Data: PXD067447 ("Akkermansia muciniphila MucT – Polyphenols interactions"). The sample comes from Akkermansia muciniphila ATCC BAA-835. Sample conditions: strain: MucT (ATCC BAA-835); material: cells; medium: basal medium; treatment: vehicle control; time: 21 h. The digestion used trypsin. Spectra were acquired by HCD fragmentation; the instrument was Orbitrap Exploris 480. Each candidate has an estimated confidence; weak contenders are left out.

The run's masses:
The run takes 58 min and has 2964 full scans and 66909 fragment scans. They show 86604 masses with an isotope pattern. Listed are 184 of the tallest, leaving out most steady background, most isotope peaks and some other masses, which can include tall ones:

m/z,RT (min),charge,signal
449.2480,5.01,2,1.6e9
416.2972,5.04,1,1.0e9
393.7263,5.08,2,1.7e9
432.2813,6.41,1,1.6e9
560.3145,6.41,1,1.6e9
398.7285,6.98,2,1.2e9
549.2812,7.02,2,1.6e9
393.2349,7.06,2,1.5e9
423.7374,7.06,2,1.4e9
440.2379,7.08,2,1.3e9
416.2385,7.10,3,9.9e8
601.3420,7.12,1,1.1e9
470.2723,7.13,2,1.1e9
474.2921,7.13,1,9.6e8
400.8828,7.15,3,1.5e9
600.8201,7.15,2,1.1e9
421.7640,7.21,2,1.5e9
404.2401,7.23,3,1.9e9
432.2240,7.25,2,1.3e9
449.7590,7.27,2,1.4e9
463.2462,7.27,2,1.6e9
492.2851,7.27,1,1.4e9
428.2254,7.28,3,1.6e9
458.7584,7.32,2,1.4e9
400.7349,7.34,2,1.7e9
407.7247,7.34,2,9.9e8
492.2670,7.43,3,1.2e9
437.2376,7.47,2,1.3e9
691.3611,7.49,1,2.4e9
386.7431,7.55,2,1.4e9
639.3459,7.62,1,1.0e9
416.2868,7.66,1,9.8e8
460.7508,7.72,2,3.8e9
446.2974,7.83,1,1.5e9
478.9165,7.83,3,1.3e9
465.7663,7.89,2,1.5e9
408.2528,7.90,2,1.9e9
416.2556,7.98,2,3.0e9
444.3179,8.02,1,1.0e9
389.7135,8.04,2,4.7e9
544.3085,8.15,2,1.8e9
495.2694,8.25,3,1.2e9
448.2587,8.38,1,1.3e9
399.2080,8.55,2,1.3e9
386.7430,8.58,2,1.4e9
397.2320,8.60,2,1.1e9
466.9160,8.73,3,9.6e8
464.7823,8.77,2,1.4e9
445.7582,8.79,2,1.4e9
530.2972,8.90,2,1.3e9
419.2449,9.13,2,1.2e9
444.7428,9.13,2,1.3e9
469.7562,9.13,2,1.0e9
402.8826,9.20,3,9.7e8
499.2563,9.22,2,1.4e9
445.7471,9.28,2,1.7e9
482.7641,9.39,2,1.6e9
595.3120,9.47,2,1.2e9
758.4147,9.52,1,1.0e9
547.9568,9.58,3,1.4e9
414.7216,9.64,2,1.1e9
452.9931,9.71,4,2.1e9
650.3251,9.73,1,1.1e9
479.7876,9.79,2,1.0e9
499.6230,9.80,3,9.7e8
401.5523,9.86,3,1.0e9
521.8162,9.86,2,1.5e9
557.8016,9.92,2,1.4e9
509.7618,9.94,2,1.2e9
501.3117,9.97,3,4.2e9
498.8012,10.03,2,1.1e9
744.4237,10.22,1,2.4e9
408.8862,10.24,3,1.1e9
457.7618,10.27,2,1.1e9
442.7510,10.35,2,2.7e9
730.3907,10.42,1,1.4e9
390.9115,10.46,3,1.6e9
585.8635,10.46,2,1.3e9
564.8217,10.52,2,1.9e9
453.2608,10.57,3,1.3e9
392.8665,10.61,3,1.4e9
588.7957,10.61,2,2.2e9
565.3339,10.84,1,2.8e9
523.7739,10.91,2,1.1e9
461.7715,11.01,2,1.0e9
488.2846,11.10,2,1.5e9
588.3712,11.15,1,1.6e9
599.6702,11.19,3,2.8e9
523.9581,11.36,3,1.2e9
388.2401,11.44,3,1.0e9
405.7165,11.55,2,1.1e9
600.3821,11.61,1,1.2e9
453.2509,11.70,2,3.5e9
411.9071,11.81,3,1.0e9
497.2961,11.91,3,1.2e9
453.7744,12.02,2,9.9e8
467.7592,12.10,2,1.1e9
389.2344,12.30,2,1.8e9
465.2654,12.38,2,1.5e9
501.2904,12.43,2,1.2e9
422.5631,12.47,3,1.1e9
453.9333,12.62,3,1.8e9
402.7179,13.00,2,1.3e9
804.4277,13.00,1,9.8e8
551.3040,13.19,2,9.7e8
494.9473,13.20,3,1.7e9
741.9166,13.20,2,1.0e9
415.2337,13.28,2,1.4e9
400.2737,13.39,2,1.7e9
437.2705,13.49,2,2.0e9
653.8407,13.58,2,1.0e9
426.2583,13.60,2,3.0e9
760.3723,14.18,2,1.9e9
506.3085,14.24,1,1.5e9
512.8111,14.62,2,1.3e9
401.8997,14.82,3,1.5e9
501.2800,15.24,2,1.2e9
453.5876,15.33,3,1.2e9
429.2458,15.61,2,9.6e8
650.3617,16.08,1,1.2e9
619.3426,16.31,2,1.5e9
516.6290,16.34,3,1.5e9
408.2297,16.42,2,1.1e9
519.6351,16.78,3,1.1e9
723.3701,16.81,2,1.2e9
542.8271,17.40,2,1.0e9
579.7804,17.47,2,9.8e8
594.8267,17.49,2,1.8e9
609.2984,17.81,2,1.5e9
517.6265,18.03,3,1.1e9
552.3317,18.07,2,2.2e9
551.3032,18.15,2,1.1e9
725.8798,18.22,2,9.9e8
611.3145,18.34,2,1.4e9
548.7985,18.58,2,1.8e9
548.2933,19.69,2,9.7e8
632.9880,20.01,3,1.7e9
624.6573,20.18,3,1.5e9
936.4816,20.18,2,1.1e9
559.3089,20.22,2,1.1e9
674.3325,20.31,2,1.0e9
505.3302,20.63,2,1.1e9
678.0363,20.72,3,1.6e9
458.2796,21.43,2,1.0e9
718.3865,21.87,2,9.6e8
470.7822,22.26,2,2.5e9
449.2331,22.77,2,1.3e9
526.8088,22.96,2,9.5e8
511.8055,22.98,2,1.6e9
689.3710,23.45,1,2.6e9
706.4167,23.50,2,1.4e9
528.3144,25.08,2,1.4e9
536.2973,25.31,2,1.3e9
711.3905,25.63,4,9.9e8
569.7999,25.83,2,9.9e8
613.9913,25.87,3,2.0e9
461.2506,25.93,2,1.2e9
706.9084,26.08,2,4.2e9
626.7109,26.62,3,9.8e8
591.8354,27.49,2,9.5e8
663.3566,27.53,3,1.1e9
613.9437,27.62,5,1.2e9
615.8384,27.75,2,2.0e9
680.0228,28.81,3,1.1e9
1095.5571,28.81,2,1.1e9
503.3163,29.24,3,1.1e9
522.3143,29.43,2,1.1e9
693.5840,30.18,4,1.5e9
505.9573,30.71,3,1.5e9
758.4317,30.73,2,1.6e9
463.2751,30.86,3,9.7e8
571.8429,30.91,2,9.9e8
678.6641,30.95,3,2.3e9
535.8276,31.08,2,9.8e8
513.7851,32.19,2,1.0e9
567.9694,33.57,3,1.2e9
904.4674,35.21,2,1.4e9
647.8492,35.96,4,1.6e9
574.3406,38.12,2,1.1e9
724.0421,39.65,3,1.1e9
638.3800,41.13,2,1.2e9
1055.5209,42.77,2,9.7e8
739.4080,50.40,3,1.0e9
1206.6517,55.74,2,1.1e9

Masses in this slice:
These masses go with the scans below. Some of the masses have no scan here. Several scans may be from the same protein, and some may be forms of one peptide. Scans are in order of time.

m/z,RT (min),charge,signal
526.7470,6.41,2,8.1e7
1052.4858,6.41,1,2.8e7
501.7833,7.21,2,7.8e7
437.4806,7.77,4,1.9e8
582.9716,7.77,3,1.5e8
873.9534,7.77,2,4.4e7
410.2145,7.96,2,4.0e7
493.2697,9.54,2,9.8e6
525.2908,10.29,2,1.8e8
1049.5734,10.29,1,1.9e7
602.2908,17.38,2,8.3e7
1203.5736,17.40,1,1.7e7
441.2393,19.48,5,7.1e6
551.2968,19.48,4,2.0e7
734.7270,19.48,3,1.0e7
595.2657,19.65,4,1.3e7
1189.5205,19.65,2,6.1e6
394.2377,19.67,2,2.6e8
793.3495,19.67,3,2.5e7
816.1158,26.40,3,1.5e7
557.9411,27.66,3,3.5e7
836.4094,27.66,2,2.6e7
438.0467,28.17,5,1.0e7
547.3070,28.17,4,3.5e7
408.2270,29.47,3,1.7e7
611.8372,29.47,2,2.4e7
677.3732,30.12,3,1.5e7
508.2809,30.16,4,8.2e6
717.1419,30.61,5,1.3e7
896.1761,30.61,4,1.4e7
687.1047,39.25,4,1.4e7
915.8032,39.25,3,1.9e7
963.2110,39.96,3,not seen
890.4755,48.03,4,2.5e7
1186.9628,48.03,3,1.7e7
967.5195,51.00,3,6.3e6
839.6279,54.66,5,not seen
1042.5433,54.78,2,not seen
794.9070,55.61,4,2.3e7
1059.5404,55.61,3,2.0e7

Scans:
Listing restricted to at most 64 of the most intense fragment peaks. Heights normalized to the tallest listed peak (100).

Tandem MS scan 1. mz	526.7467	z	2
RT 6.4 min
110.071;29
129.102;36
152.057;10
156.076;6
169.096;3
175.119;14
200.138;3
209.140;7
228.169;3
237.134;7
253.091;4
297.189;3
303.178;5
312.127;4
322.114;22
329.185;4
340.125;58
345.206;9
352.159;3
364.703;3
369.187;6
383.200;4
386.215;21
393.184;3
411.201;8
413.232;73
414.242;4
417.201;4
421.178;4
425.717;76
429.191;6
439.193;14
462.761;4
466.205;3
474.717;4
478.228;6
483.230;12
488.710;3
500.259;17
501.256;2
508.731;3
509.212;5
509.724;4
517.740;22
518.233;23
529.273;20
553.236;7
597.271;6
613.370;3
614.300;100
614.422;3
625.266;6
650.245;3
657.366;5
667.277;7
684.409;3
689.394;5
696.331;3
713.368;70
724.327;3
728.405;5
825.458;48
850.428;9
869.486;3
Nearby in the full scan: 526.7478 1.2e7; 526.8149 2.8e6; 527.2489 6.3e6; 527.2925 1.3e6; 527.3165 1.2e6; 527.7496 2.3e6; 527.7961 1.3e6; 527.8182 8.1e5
Peak assignments:
175.119,y1
386.215,y3
500.259,y4
614.300,y5
713.368,y6
850.428,y7
425.717,y7++
483.230,y8++
340.125,b3
439.193,b4
553.236,b5
667.277,b6
369.187,y3-NH3
597.271,y5-NH3
417.201,y7-NH3++
474.717,y8-NH3++
322.114,b3-H2O
421.178,b4-H2O
312.127,a3
411.201,a4
517.740,prec-H2O++
518.233,prec-NH3++
209.140,int. HV-CO
237.134,int. HV
253.091,int. DH
352.159,int. DHV
466.205,int. DHVN
110.071,imm H
Assignment: SDHVNNPNR, confident
Source protein: Elongation factor G (fusA, B2UMU2)
Likely co-fragmented peptide: KVPAKPEQR (2+), giving b2 228.169, y2 303.178, y4 529.273, y5 657.366, y6 728.405, y7 825.458

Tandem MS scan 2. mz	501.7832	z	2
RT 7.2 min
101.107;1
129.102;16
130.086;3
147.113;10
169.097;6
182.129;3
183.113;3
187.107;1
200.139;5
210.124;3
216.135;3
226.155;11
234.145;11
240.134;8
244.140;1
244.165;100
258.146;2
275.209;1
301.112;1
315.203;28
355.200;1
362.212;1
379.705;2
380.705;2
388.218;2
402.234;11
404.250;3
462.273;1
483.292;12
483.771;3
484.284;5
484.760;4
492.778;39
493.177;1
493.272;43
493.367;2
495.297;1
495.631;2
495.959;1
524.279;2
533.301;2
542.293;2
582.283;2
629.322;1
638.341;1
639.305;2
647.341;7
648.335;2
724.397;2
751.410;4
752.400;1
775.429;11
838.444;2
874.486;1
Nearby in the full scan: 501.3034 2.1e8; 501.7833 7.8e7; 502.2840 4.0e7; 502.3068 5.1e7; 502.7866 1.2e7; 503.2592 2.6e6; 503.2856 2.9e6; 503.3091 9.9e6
Peak assignments:
147.113,y1
234.145,y2
404.250,y4
647.341,y6
775.429,y7
388.218,y7++
129.102,y1-H2O
130.086,y1-NH3
216.135,y2-H2O
258.146,y5-H2O++
629.322,y6-H2O
379.705,y7-NH3++
210.124,b2-H2O
582.283,b5-NH3
639.305,b6-NH3
751.410,b7-H2O
752.400,b7-NH3
838.444,b8-H2O
200.139,a2
492.778,prec-H2O++
493.272,prec-NH3++
301.112,int. NEG
101.107,imm K
Assignment: QVKNEGISK, confident
Source protein: Elongation factor G (fusA, B2UMU2)

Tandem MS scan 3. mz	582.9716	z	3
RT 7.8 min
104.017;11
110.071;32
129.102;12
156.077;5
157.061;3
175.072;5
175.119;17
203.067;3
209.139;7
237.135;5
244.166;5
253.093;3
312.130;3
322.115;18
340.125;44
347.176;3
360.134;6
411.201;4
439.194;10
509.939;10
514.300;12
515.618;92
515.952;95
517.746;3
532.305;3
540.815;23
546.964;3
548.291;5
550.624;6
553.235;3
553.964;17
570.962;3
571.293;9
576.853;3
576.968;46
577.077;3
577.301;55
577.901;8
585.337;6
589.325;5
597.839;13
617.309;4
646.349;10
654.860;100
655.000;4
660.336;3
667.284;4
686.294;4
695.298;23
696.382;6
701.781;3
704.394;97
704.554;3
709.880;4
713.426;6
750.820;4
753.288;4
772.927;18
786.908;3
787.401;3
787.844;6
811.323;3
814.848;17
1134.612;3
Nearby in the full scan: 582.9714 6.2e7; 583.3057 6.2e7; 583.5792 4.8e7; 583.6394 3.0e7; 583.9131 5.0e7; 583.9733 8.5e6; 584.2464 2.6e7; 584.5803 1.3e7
Compared with scan 1, the neutral mass is about 694.41 Da heavier. Shared peaks include that scan's b3, b4, b5, b6 and y1. Moved by the same mass, divided by the ion's charge: scan 1's y7++ to 772.927 (y13++ here).
Peak assignments:
175.119,y1
514.300,y4
585.337,y5
713.426,y6
540.815,y9++
597.839,y10++
654.860,y11++
704.394,y12++
772.927,y13++
515.618,y13+++
553.964,y14+++
203.067,b2
340.125,b3
439.194,b4
553.235,b5
667.284,b6
517.746,b9++
617.309,b11++
786.908,b14++
532.305,y9-NH3++
589.325,y10-NH3++
646.349,y11-NH3++
322.115,b3-H2O
175.072,a2
312.130,a3
411.201,a4
576.968,prec-H2O+++
577.301,prec-NH3+++
209.139,int. HV-CO
237.135,int. HV
253.093,int. DH
110.071,imm H
515.952,y13+++ isotope
Assignment: SDHVNNPNRKAPLER, confident
Source protein: Elongation factor G (fusA, B2UMU2)

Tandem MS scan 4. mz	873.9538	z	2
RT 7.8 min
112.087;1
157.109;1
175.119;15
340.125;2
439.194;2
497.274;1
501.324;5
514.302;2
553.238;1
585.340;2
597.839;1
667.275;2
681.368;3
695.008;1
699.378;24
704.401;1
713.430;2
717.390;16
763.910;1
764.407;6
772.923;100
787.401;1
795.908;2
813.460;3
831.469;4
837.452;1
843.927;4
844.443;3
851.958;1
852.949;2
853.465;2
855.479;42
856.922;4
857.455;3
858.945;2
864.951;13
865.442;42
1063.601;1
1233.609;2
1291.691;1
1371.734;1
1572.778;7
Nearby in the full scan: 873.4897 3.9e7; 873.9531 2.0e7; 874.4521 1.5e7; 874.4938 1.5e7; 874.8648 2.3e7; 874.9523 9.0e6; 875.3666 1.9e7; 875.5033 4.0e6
Same neutral mass as scan 3, in a different charge state and at about the same time. The peaks in common include scan 3's b6, y1, y4, y5, y6, y10++, y12++ and y13++.
Peak assignments:
175.119,y1
514.302,y4
585.340,y5
713.430,y6
597.839,y10++
704.401,y12++
772.923,y13++
340.125,b3
439.194,b4
553.238,b5
667.275,b6
1233.609,b11
1572.778,b14
157.109,y1-H2O
497.274,y4-NH3
1063.601,y9-NH3
1291.691,y11-NH3
764.407,y13-NH3++
864.951,prec-H2O++
865.442,prec-NH3++
112.087,imm R-NH3
Assignment: SDHVNNPNRKAPLER, confident
Source protein: Elongation factor G (fusA, B2UMU2)

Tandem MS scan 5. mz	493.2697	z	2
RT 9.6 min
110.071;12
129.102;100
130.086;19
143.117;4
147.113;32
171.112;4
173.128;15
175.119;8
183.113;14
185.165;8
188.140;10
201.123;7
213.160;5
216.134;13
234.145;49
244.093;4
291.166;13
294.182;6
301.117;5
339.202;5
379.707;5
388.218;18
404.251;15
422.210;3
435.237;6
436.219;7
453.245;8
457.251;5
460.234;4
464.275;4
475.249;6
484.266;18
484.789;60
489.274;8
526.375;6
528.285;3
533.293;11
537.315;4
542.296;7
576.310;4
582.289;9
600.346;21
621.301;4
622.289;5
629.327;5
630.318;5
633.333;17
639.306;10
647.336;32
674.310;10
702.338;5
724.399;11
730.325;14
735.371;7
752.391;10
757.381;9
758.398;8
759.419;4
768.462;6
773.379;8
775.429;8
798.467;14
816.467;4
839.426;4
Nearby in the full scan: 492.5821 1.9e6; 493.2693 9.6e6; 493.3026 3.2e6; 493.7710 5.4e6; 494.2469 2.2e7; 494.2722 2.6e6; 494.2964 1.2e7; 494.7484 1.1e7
Relative to scan 2, the neutral mass is about 17.03 Da lighter. Shared peaks include scan 2's y1, y2, y4, y6, y7 and y7++.
Peak assignments:
147.113,y1
234.145,y2
404.251,y4
533.293,y5
647.336,y6
775.429,y7
388.218,y7++
339.202,b3
453.245,b4
582.289,b5
639.306,b6
752.391,b7
839.426,b8
129.102,y1-H2O
130.086,y1-NH3
216.134,y2-H2O
629.327,y6-H2O
758.398,y7-NH3
379.707,y7-NH3++
435.237,b4-H2O
436.219,b4-NH3
621.301,b6-H2O
622.289,b6-NH3
735.371,b7-NH3
183.113,a2
724.399,a7
484.266,prec-H2O++
143.117,int. GI-CO
171.112,int. GI
173.128,int. IS-CO
201.123,int. IS
244.093,int. NE
Assignment: [Gln->pyro-Glu]-QVKNEGISK, confident
Source protein: Elongation factor G (fusA, B2UMU2)

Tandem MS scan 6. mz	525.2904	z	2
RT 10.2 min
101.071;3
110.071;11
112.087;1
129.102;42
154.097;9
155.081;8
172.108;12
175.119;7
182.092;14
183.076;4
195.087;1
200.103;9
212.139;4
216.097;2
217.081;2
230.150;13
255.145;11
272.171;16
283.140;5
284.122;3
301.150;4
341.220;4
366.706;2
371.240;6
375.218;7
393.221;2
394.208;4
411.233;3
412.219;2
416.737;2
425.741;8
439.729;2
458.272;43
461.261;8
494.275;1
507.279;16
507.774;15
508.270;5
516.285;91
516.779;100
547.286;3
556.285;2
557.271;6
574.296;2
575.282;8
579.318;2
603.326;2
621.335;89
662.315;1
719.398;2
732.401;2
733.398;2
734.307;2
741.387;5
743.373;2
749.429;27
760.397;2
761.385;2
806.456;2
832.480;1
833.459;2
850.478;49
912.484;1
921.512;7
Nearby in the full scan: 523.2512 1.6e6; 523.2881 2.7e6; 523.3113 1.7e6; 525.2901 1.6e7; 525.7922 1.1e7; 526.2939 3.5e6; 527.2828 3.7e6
Peak assignments:
175.119,y1
272.171,y2
371.240,y3
458.272,y4
621.335,y5
749.429,y6
375.218,y6++
850.478,y7
425.741,y7++
921.512,y8
461.261,y8++
200.103,b2
301.150,b3
255.145,y2-NH3
603.326,y5-H2O
732.401,y6-NH3
366.706,y6-NH3++
416.737,y7-H2O++
182.092,b2-H2O
183.076,b2-NH3
283.140,b3-H2O
284.122,b3-NH3
411.233,b4-H2O
412.219,b4-NH3
574.296,b5-H2O
575.282,b5-NH3
662.315,b6-NH3
760.397,b7-H2O
761.385,b7-NH3
101.071,a1
172.108,a2
516.285,prec-H2O++
516.779,prec-NH3++
212.139,int. TK-H2O
230.150,int. TK
112.087,imm R-NH3
Assignment: QATKYSVPR, confident
Source protein: Elongation factor G (fusA, B2UMU2)

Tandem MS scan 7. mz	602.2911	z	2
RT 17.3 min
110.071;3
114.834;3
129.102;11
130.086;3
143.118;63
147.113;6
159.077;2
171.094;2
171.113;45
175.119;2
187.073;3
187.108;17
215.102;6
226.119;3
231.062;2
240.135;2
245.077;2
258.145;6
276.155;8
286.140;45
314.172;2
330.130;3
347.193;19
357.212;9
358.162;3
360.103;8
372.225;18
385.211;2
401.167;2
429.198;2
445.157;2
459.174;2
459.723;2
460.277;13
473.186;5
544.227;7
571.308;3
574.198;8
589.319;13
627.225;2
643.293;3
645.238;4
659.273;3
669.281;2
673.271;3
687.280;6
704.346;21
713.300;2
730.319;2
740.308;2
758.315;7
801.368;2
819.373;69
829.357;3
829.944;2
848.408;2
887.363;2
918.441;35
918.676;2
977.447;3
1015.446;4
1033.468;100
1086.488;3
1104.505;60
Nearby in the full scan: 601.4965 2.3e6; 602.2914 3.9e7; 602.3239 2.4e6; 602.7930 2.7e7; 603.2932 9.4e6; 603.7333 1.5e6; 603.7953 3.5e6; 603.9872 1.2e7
Peak assignments:
147.113,y1
276.155,y2
347.193,y3
460.277,y4
589.319,y5
704.346,y6
819.373,y7
918.441,y8
459.723,y8++
1033.468,y9
1104.505,y10
171.113,b2
286.140,b3
385.211,b4
129.102,y1-H2O
130.086,y1-NH3
571.308,y5-H2O
801.368,y7-H2O
1086.488,y10-H2O
143.118,a2
258.145,a3
357.212,a4
187.108,int. DV-CO
215.102,int. DV
231.062,int. DD
245.077,int. DE
314.172,int. ELA
330.130,int. DVD
358.162,int. DEL
360.103,int. DDE
401.167,int. ADVD
429.198,int. DELA
445.157,int. DVDD
459.174,int. VDDE
473.186,int. DDEL
Assignment: VADVDDELAEK, confident
Source protein: Elongation factor G (fusA, B2UMU2)

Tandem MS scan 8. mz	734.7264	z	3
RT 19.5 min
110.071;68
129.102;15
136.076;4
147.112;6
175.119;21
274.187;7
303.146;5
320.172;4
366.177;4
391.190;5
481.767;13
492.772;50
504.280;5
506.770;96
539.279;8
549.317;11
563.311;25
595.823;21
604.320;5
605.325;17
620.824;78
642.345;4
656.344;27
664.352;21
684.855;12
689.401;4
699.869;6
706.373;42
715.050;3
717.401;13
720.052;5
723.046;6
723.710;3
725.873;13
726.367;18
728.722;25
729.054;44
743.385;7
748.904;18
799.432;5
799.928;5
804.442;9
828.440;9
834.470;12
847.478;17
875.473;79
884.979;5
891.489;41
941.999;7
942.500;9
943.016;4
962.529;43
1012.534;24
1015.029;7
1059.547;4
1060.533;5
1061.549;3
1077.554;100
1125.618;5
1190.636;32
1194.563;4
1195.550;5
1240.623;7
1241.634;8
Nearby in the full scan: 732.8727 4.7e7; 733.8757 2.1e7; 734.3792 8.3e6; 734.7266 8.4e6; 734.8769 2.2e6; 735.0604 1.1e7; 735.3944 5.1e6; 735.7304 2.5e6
Peak assignments:
175.119,y1
391.190,y3
504.280,y4
605.325,y5
706.373,y6
834.470,y7
891.489,y8
962.529,y9
481.767,y9++
1077.554,y10
539.279,y10++
1190.636,y11
595.823,y11++
664.352,y12++
699.869,y13++
743.385,y14++
799.928,y15++
828.440,y16++
884.979,y17++
941.999,y18++
320.172,b2
604.320,b5
717.401,b6
804.442,b7
875.473,b8
1012.534,b9
506.770,b9++
1125.618,b10
563.311,b10++
620.824,b11++
656.344,b12++
684.855,b13++
748.904,b14++
799.432,b15++
1059.547,y10-H2O
1060.533,y10-NH3
303.146,b2-NH3
847.478,a8
728.722,prec-H2O+++
729.054,prec-NH3+++
366.177,int. HID
110.071,imm H
136.076,imm Y
942.500,y18++ isotope
Assignment: YRNIGISAHIDAGKTTLSER, confident
Source protein: Elongation factor G (fusA, B2UMU2)

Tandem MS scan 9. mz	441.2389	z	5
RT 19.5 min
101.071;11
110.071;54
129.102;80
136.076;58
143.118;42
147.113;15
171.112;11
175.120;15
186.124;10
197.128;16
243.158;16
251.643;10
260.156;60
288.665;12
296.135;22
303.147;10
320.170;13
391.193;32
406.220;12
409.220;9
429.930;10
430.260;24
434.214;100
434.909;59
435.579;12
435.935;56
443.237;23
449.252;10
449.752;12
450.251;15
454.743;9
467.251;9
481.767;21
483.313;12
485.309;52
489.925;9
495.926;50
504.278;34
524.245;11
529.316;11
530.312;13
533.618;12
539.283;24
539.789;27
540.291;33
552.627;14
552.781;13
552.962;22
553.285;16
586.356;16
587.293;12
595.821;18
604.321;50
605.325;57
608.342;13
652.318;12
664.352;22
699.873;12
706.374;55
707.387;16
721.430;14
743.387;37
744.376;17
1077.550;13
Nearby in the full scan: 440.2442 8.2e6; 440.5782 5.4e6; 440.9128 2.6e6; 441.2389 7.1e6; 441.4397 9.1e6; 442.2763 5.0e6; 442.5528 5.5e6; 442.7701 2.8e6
The same neutral mass as scan 8, at another charge and at about the same time. The peaks in common include that scan's y6, y9++, y10, y10++, y11++, y12++, y13++ and y14++.
Peak assignments:
175.120,y1
391.193,y3
504.278,y4
605.325,y5
706.374,y6
481.767,y9++
1077.550,y10
539.283,y10++
595.821,y11++
664.352,y12++
443.237,y12+++
699.873,y13++
743.387,y14++
495.926,y14+++
533.618,y15+++
552.627,y16+++
320.170,b2
434.214,b3
604.321,b5
409.220,y7-NH3++
303.147,b2-NH3
587.293,b5-NH3
406.220,a3
143.118,int. IG-CO
171.112,int. IG
186.124,int. GK
296.135,int. SAH
110.071,imm H
136.076,imm Y
539.789,y10++ isotope
540.291,y10++ 2nd isotope
552.962,y16+++ isotope
Assignment: YRNIGISAHIDAGKTTLSER, confident
Source protein: Elongation factor G (fusA, B2UMU2)

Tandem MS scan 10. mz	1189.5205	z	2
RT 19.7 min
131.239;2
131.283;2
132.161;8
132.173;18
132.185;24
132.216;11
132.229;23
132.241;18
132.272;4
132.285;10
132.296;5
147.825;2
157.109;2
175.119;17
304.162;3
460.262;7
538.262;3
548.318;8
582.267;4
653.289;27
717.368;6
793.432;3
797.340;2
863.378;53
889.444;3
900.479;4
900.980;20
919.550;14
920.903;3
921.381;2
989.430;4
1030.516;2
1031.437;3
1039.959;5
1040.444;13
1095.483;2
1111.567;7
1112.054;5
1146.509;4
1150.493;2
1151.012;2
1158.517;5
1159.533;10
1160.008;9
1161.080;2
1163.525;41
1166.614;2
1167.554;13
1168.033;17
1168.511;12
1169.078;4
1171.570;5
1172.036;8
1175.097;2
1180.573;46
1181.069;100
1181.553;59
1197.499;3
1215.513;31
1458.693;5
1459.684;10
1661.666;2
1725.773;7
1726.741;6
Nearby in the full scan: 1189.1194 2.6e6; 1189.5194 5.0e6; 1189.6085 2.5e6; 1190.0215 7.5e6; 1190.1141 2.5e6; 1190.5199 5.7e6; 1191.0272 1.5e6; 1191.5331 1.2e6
Peak assignments:
175.119,y1
304.162,y2
460.262,y3
717.368,y5
1163.525,y8
1725.773,y14
863.378,y14++
920.903,y15++
989.430,y16++
1039.959,y17++
538.262,b5
653.289,b6
797.340,b8
1215.513,b12
1661.666,b15
157.109,y1-H2O
1146.509,y8-NH3
1031.437,y17-NH3++
1197.499,b12-H2O
Assignment: IGETHDGSTTTDWMEQERER, confident
Source protein: Elongation factor G (fusA, B2UMU2)

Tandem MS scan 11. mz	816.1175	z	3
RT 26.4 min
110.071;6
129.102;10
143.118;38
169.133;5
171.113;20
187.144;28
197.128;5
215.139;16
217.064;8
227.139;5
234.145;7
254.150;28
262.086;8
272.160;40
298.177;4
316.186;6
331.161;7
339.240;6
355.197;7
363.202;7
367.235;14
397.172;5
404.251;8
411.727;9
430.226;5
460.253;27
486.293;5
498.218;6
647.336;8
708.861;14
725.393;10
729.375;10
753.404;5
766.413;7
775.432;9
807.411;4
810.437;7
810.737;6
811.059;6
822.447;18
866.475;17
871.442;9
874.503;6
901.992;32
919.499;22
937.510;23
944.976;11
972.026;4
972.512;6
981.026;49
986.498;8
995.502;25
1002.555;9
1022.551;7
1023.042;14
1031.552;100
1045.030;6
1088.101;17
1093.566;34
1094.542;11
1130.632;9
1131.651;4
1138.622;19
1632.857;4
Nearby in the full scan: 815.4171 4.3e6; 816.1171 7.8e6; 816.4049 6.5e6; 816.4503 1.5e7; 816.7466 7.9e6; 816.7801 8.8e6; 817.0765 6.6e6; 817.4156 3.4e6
Against scan 2, the neutral mass is about 1443.78 Da heavier. The peaks in common include scan 2's y2, y4, y6 and y7.
Peak assignments:
234.145,y2
404.251,y4
647.336,y6
775.432,y7
874.503,y8
1002.555,y9
766.413,y13++
1632.857,y14
866.475,y15++
901.992,y16++
937.510,y17++
981.026,y18++
1031.552,y19++
1088.101,y20++
1138.622,y21++
171.113,b2
272.160,b3
486.293,b5
129.102,y1-H2O
972.026,y18-H2O++
972.512,y18-NH3++
1022.551,y19-H2O++
1023.042,y19-NH3++
254.150,b3-H2O
367.235,b4-H2O
143.118,a2
810.437,prec-NH3+++
187.144,int. IT-CO
197.128,int. IT-H2O
215.139,int. IT
298.177,int. TIT-H2O
316.186,int. TIT
331.161,int. TSAA
Assignment: GITITSAAVTTNWKQVKNEGISK, confident
Source protein: Elongation factor G (fusA, B2UMU2)

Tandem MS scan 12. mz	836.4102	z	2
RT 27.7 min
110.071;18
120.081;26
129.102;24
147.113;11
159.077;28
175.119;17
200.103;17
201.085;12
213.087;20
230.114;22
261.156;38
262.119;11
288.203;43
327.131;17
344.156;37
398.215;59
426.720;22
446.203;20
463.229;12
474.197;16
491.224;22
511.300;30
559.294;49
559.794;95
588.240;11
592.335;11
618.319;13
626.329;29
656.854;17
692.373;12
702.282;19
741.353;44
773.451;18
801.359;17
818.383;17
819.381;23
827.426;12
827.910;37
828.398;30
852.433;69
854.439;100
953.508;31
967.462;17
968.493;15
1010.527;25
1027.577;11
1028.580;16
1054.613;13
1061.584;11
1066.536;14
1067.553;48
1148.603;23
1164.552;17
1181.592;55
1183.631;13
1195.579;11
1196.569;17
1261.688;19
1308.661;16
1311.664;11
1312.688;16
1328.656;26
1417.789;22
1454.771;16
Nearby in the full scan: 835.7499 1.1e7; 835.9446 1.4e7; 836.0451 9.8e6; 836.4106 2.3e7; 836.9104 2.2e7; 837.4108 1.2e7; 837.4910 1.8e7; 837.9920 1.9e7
Peak assignments:
147.113,y1
261.156,y2
398.215,y3
511.300,y4
626.329,y5
741.353,y6
854.439,y7
953.508,y8
1067.553,y9
1181.592,y10
1328.656,y11
159.077,b2
230.114,b3
344.156,b4
491.224,b5
818.383,b8
129.102,y1-H2O
327.131,b4-NH3
474.197,b5-NH3
588.240,b6-NH3
702.282,b7-NH3
801.359,b8-NH3
463.229,a5
262.119,int. NF
110.071,imm H
120.081,imm F
Assignment: TGANFNNVLDDIHNK, confident
Source protein: Elongation factor G (fusA, B2UMU2)

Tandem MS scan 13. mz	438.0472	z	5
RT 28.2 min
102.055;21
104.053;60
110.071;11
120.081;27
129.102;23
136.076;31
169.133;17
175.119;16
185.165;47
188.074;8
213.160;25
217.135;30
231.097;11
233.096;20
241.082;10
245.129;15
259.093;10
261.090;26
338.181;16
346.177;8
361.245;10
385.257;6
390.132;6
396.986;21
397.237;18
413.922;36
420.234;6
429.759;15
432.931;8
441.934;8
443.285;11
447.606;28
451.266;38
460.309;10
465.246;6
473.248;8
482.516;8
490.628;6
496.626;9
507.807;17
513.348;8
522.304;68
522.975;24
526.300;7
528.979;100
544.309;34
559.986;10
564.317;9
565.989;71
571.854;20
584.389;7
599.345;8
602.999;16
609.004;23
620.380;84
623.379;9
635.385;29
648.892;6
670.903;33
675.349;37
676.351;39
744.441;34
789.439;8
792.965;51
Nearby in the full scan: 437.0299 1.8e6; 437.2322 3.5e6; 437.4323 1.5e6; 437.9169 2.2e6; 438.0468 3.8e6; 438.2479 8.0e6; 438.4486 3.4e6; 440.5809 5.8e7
Peak assignments:
175.119,y1
443.285,y7++
507.807,y8++
571.854,y9++
620.380,y10++
413.922,y10+++
670.903,y11++
447.606,y11+++
744.441,y12++
496.626,y12+++
792.965,y13++
528.979,y13+++
213.160,b2
473.248,b4
185.165,a2
217.135,int. PF-CO
231.097,int. EE-CO
233.096,int. ME-CO
241.082,int. EE-H2O
245.129,int. PF
259.093,int. EE
261.090,int. ME
346.177,int. PFT
390.132,int. MEE
102.055,imm E
104.053,imm M
120.081,imm F
Assignment: VLMEEPFTPKELKEAIRR, confident
Source protein: Elongation factor G (fusA, B2UMU2)
Likely co-fragmented peptide: KSLSGAMLALYR (3+), giving y2 338.181, y3 451.266, y4 522.304, b6 544.309, y5 635.385, b7 675.349

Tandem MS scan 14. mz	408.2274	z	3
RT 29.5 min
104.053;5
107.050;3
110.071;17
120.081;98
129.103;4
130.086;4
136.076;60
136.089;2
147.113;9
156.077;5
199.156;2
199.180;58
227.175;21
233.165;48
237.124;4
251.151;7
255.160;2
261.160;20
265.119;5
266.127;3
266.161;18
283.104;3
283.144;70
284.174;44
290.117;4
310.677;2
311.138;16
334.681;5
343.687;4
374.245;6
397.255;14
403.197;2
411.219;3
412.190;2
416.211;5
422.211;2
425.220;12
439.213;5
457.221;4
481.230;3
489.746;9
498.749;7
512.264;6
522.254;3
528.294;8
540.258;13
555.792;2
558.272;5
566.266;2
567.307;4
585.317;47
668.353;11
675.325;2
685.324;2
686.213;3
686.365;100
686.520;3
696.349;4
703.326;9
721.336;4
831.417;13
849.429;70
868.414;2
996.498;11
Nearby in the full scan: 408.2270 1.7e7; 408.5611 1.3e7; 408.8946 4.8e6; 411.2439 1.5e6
Peak assignments:
147.113,y1
284.174,y2
397.255,y3
528.294,y4
585.317,y5
686.365,y6
343.687,y6++
849.429,y7
425.220,y7++
996.498,y8
498.749,y8++
227.175,b2
374.245,b3
129.103,y1-H2O
130.086,y1-NH3
266.161,y2-H2O
668.353,y6-H2O
334.681,y6-H2O++
831.417,y7-H2O
416.211,y7-H2O++
489.746,y8-H2O++
199.180,a2
233.165,int. LF-CO
237.124,int. YT-CO
251.151,int. IH
261.160,int. LF
265.119,int. YT
283.144,int. FY-CO
290.117,int. TGM
311.138,int. FY
412.190,int. FYT
439.213,int. GMIH
104.053,imm M
110.071,imm H
120.081,imm F
136.076,imm Y
Assignment: ILFYTGMIHK, confident
Source protein: Elongation factor G (fusA, B2UMU2)

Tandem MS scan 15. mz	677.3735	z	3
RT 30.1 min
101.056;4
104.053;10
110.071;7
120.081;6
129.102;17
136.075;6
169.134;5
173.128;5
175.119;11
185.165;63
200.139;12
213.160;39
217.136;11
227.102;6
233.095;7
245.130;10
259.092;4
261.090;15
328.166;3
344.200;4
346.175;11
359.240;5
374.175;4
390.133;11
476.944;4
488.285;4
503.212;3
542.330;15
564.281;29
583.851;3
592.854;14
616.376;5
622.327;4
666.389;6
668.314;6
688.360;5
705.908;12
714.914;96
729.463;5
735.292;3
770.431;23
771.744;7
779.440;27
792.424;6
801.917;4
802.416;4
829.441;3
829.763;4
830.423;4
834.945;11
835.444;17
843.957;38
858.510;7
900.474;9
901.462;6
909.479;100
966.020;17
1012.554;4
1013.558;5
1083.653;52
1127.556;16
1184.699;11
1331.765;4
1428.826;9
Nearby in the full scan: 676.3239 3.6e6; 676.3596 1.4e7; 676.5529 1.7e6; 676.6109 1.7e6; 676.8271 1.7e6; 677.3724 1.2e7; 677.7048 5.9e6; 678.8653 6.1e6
Compared with scan 13, this peptide measures about 156.10 Da lighter. The peaks in common include scan 13's b2 and y1. Moved by the same mass, divided by the ion's charge: that scan's y10++ to 542.330 (y9++ here), y11++ to 592.854 (y10++ here), y12++ to 666.389 (y11++ here), y13++ to 714.914 (y12++ here).
Peak assignments:
175.119,y1
359.240,y3
488.285,y4
616.376,y5
729.463,y6
858.510,y7
1083.653,y9
542.330,y9++
1184.699,y10
592.854,y10++
1331.765,y11
666.389,y11++
1428.826,y12
714.914,y12++
779.440,y13++
843.957,y14++
909.479,y15++
966.020,y16++
213.160,b2
344.200,b3
583.851,y10-H2O++
705.908,y12-H2O++
770.431,y13-H2O++
834.945,y14-H2O++
835.444,y14-NH3++
900.474,y15-H2O++
185.165,a2
217.136,int. LM-CO
227.102,int. EP
233.095,int. ME-CO
245.130,int. LM
259.092,int. EE
261.090,int. ME
328.166,int. PFT-H2O
346.175,int. PFT
374.175,int. LME
390.133,int. MEE
503.212,int. EEPF
104.053,imm M
120.081,imm F
Assignment: VLMEEPFTPKELKEAIR, confident
Source protein: Elongation factor G (fusA, B2UMU2)

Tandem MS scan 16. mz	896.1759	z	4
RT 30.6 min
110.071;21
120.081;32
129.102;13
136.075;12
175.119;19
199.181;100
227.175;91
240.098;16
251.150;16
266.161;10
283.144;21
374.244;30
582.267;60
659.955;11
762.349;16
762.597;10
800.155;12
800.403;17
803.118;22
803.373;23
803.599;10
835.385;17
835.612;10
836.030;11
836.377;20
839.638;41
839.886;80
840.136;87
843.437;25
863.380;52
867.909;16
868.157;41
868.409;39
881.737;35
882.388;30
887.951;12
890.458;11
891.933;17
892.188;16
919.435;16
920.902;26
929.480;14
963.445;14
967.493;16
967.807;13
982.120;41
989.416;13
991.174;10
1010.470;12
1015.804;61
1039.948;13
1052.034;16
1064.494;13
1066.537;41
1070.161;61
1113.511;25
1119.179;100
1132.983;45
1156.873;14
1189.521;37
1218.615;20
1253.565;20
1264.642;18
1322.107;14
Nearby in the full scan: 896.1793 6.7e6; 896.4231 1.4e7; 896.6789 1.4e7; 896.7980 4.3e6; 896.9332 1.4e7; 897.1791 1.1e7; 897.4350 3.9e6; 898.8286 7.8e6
Compared with scan 10, this peptide measures about 1203.65 Da heavier. Recurring here: scan 10's y1, y14++, y15++, y16++ and y17++.
Peak assignments:
175.119,y1
582.267,y8++
863.380,y14++
920.902,y15++
989.416,y16++
659.955,y16+++
1039.948,y17++
1132.983,y19++
1189.521,y20++
1253.565,y21++
1322.107,y22++
881.737,y22+++
919.435,y23+++
982.120,y25+++
1015.804,y26+++
1070.161,y27+++
1119.179,y28+++
839.638,y28++++
1156.873,y29+++
867.909,y29++++
227.175,b2
374.244,b3
199.181,a2
891.933,prec-NH3++++
251.150,int. IH
266.161,int. HK
110.071,imm H
120.081,imm F
136.075,imm Y
839.886,y28++++ isotope
840.136,y28++++ 2nd isotope
868.157,y29++++ isotope
868.409,y29++++ 2nd isotope
892.188,prec-NH3++++ isotope
Assignment: ILFYTGMIHKIGETHDGSTTTDWMEQERER, confident
Source protein: Elongation factor G (fusA, B2UMU2)

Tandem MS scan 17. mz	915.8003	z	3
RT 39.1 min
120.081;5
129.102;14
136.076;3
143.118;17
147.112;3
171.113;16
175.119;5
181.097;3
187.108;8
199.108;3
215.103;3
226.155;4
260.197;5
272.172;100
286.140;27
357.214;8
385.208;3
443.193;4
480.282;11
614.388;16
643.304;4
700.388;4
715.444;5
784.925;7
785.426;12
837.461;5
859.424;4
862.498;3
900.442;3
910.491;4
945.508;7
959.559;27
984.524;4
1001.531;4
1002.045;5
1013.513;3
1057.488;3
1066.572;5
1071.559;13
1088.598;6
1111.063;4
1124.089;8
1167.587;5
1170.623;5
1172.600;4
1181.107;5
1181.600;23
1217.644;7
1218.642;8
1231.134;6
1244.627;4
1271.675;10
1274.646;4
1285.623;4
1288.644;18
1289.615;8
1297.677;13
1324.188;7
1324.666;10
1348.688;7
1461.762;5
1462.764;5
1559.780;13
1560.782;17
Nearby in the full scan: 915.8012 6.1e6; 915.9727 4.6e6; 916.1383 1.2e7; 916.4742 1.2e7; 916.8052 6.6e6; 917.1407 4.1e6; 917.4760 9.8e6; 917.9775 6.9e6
Relative to scan 7, the neutral mass is about 1541.81 Da heavier. Recurring here: that scan's b2, b3, b4 and y1.
Peak assignments:
147.112,y1
260.197,y2
614.388,y5
715.444,y6
862.498,y7
959.559,y8
480.282,y8++
1088.598,y9
1217.644,y10
1348.688,y11
1461.762,y12
1181.107,y20++
171.113,b2
286.140,b3
385.208,b4
129.102,y1-H2O
1071.559,y9-NH3
1172.600,y20-NH3++
143.118,a2
357.214,a4
120.081,imm F
1218.642,y10 isotope
1462.764,y12 isotope
Assignment: VADVDDELAEKVLMEEPFTPKELK, confident
Source protein: Elongation factor G (fusA, B2UMU2)
Likely co-fragmented peptide: FDPTVTVSFHLTVDPR (2+), giving y1 175.119, y2 272.172, y7 837.461, y8 984.524, y10 1170.623, b11 1244.627, y11 1271.675, b14 1559.780

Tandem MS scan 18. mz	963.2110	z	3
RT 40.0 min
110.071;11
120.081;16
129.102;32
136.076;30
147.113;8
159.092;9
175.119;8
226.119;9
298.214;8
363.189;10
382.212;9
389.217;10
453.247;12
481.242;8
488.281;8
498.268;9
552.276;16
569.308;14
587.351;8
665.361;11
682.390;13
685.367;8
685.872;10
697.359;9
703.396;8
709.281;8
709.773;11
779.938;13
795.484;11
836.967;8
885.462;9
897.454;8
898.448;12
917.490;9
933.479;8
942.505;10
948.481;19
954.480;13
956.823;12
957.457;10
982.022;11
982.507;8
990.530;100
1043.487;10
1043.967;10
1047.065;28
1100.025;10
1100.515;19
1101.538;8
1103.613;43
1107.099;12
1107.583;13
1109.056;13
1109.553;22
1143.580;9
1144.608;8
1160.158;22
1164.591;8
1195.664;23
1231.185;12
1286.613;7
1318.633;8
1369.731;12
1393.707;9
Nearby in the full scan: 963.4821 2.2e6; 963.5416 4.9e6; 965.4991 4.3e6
Peak assignments:
147.113,y1
389.217,y3
488.281,y4
587.351,y5
885.462,y16++
990.530,y18++
1047.065,y19++
1103.613,y20++
1160.158,y21++
1195.664,y22++
1231.185,y23++
498.268,b6
569.308,b7
682.390,b8
129.102,y1-H2O
982.022,y18-NH3++
481.242,b6-NH3
552.276,b7-NH3
665.361,b8-NH3
298.214,int. AIL
Assignment: LGANAAAILIPIGAEDQLRGQIDVVNQK, probable
Source protein: Elongation factor G (fusA, B2UMU2)

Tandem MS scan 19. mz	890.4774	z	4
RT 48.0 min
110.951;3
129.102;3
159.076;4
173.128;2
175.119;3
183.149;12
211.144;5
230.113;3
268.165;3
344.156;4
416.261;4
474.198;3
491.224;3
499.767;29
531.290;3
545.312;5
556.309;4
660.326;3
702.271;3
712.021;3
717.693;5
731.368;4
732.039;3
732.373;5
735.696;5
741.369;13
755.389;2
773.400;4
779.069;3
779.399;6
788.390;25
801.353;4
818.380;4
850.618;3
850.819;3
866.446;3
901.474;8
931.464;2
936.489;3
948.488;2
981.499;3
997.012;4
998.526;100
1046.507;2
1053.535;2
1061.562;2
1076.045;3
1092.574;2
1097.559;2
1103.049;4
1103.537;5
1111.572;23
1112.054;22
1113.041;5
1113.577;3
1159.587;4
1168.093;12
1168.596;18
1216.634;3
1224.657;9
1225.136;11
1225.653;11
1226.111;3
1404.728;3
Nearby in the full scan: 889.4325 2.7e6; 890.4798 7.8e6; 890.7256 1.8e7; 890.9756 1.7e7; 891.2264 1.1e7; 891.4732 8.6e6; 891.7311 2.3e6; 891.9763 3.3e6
Compared with scan 12, this peptide measures about 1887.07 Da heavier. Recurring here: that scan's b2, b3, b4, b5 and b8.
Peak assignments:
175.119,y1
416.261,y3
531.290,y4
660.326,y5
731.368,y6
788.390,y7
901.474,y8
998.526,y9
499.767,y9++
556.309,y10++
159.076,b2
230.113,b3
344.156,b4
491.224,b5
818.380,b8
931.464,b9
717.693,b21+++
741.369,b22+++
1168.093,b23++
779.069,b23+++
981.499,y9-NH3
474.198,b5-NH3
801.353,b8-NH3
1159.587,b23-NH3++
183.149,int. IP-CO
211.144,int. IP
268.165,int. PIG
779.399,b23+++ isotope
1168.596,b23++ isotope
Assignment: TGANFNNVLDDIHNKLGANAAAILIPIGAEDQLR, confident
Source protein: Elongation factor G (fusA, B2UMU2)

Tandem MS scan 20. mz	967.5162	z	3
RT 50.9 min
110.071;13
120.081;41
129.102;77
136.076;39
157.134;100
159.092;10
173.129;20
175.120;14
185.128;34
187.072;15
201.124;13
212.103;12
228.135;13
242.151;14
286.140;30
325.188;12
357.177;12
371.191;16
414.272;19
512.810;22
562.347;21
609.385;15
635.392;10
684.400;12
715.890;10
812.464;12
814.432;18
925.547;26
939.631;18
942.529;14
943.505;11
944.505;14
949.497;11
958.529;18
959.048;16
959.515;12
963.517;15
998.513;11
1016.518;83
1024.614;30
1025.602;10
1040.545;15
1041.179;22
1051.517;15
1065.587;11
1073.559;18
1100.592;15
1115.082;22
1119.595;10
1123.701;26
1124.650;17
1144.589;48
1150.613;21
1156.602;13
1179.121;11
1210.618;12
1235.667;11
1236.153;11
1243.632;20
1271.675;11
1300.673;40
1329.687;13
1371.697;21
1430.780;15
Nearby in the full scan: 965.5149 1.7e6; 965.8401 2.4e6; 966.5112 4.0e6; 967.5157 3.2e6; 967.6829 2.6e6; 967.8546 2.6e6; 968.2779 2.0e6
Peak assignments:
175.120,y1
1016.518,y8
1144.589,y9
1243.632,y10
1300.673,y11
1371.697,y12
201.124,b2
684.400,b6
812.464,b8
925.547,b9
1024.614,b10
512.810,b10++
1123.701,b11
562.347,b11++
1430.780,b14
715.890,b14++
998.513,y8-H2O
173.129,a2
228.135,int. GVA
242.151,int. GAI
286.140,int. LDG
325.188,int. VQP
357.177,int. LDGA
120.081,imm F
159.092,imm W
Assignment: SLRVLDGAIVVFCGVAGVQPQTETVWR, confident
Source protein: Elongation factor G (fusA, B2UMU2)

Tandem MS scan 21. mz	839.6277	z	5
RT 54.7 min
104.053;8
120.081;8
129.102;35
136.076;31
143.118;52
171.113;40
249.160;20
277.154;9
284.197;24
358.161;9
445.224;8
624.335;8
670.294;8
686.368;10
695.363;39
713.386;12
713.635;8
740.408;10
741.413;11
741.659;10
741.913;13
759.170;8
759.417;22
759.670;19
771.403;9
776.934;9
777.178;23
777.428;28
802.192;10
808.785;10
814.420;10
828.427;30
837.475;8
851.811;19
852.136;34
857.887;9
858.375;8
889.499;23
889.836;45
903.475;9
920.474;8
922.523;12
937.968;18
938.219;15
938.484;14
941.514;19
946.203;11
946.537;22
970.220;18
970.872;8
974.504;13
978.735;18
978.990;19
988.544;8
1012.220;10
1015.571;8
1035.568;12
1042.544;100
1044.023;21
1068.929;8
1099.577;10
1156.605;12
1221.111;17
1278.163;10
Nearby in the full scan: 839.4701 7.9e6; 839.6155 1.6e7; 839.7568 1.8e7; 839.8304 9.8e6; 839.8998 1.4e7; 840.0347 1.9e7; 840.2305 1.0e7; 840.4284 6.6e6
Peak assignments:
740.408,y6
903.475,y7
974.504,y8
1042.544,y18++
695.363,y18+++
1156.605,y20++
771.403,y20+++
1221.111,y21++
814.420,y21+++
171.113,b2
284.197,b3
828.427,y14-H2O++
143.118,a2
358.161,int. IED
136.076,imm Y
Assignment: AVIYADNDRLGSTYTIEDIPAELKEEAELAYHELVSR, possible
Source protein: Elongation factor G (fusA, B2UMU2), if the peptide is right

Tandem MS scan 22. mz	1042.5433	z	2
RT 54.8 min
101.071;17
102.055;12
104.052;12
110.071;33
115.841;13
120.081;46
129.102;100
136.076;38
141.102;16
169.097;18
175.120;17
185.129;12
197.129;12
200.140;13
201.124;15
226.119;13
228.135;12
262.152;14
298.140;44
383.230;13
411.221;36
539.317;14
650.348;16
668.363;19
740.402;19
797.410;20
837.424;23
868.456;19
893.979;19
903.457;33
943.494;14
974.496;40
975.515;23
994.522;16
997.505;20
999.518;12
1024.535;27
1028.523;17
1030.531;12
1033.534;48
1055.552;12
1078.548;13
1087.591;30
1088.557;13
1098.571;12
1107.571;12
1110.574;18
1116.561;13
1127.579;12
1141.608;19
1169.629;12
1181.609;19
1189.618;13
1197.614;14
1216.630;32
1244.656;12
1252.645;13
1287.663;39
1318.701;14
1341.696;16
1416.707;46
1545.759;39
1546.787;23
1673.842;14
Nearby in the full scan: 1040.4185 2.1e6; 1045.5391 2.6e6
Peak assignments:
175.120,y1
262.152,y2
740.402,y6
903.457,y7
974.496,y8
1087.591,y9
1216.630,y10
1287.663,y11
1416.707,y12
1545.759,y13
1673.842,y14
837.424,y14++
893.979,y15++
169.097,b2
298.140,b3
411.221,b4
539.317,b5
668.363,b6
797.410,b7
868.456,b8
1110.574,b10
1181.609,b11
650.348,b6-H2O
141.102,a2
383.230,a4
1033.534,prec-H2O++
185.129,int. LA
102.055,imm E
110.071,imm H
136.076,imm Y
Assignment: PAELKEEAELAYHELVSR, confident
Source protein: Elongation factor G (fusA, B2UMU2)

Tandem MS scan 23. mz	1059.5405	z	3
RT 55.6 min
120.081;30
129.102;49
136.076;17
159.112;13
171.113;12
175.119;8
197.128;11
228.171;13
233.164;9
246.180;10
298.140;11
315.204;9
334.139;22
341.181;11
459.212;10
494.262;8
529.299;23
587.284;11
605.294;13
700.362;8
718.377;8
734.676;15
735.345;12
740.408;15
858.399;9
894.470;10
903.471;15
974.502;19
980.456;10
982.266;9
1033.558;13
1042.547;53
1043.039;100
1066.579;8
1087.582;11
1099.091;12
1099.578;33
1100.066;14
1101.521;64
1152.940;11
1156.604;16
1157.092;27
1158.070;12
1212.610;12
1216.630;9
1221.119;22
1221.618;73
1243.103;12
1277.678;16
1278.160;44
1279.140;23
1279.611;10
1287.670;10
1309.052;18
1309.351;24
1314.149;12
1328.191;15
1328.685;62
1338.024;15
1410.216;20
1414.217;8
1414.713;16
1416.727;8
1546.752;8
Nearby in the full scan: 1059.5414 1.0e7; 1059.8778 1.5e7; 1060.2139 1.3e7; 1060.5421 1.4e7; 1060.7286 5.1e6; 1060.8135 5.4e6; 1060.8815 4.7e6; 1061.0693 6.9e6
Against scan 22, this peptide measures about 1092.53 Da heavier. The peaks in common include that scan's y1, y6, y7, y8, y9, y10, y11 and y12.
Peak assignments:
175.119,y1
740.408,y6
903.471,y7
974.502,y8
1087.582,y9
1216.630,y10
1287.670,y11
1416.727,y12
1042.547,y18++
1099.091,y19++
1156.604,y20++
1221.119,y21++
1277.678,y22++
1328.191,y23++
171.113,b2
980.456,b9
1212.610,y21-NH3++
341.181,b4-H2O
605.294,b6-H2O
718.377,b7-H2O
1279.140,b23-NH3++
298.140,int. PAE
459.212,int. TIED
136.076,imm Y
Assignment: LGSTYTIEDIPAELKEEAELAYHELVSR, confident
Source protein: Elongation factor G (fusA, B2UMU2)

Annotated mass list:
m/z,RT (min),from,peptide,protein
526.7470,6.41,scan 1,SDHVNNPNR,fusA
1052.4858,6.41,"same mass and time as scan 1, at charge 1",SDHVNNPNR,fusA
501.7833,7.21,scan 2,QVKNEGISK,fusA
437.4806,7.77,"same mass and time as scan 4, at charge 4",SDHVNNPNRKAPLER,fusA
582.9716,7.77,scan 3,SDHVNNPNRKAPLER,fusA
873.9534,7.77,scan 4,SDHVNNPNRKAPLER,fusA
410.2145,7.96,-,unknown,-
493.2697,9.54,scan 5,[Gln->pyro-Glu]-QVKNEGISK,fusA
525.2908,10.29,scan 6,QATKYSVPR,fusA
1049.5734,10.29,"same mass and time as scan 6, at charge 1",QATKYSVPR,fusA
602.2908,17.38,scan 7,VADVDDELAEK,fusA
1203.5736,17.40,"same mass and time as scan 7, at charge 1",VADVDDELAEK,fusA
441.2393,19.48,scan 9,YRNIGISAHIDAGKTTLSER,fusA
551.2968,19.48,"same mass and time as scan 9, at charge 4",YRNIGISAHIDAGKTTLSER,fusA
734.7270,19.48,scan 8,YRNIGISAHIDAGKTTLSER,fusA
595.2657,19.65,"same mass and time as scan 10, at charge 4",IGETHDGSTTTDWMEQERER,fusA
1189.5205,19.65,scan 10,IGETHDGSTTTDWMEQERER,fusA
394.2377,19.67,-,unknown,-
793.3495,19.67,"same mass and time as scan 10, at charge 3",IGETHDGSTTTDWMEQERER,fusA
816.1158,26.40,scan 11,GITITSAAVTTNWKQVKNEGISK,fusA
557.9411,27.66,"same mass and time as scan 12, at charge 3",TGANFNNVLDDIHNK,fusA
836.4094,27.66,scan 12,TGANFNNVLDDIHNK,fusA
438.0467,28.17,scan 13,VLMEEPFTPKELKEAIRR,fusA
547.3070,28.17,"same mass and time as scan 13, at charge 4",VLMEEPFTPKELKEAIRR,fusA
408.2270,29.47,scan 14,ILFYTGMIHK,fusA
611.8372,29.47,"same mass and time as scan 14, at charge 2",ILFYTGMIHK,fusA
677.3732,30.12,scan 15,VLMEEPFTPKELKEAIR,fusA
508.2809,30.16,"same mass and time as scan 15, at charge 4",VLMEEPFTPKELKEAIR,fusA
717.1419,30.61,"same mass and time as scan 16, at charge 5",ILFYTGMIHKIGETHDGSTTTDWMEQERER,fusA
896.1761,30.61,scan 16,ILFYTGMIHKIGETHDGSTTTDWMEQERER,fusA
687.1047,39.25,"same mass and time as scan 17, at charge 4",VADVDDELAEKVLMEEPFTPKELK,fusA
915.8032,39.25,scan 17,VADVDDELAEKVLMEEPFTPKELK,fusA
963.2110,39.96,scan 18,LGANAAAILIPIGAEDQLRGQIDVVNQK,fusA
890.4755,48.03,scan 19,TGANFNNVLDDIHNKLGANAAAILIPIGAEDQLR,fusA
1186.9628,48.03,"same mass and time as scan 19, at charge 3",TGANFNNVLDDIHNKLGANAAAILIPIGAEDQLR,fusA
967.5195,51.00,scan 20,SLRVLDGAIVVFCGVAGVQPQTETVWR,fusA
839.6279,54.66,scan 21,AVIYADNDRLGSTYTIEDIPAELKEEAELAYHELVSR (uncertain),"fusA, if the peptide is right"
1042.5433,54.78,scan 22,PAELKEEAELAYHELVSR,fusA
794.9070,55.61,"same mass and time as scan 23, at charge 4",LGSTYTIEDIPAELKEEAELAYHELVSR,fusA
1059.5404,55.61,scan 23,LGSTYTIEDIPAELKEEAELAYHELVSR,fusA

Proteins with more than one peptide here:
- Scans 1, 2, 3, 4, 5, 6, 7, 8, 9, 10, 11, 12, 13, 14, 15, 16, 17, 18, 19, 20, 22 and 23: 19 peptides of Elongation factor G (fusA, B2UMU2). These scans cover residues 2-89, 116-151, 161-203 and 213-269 of its 715 residues. Scan 21 may belong here too.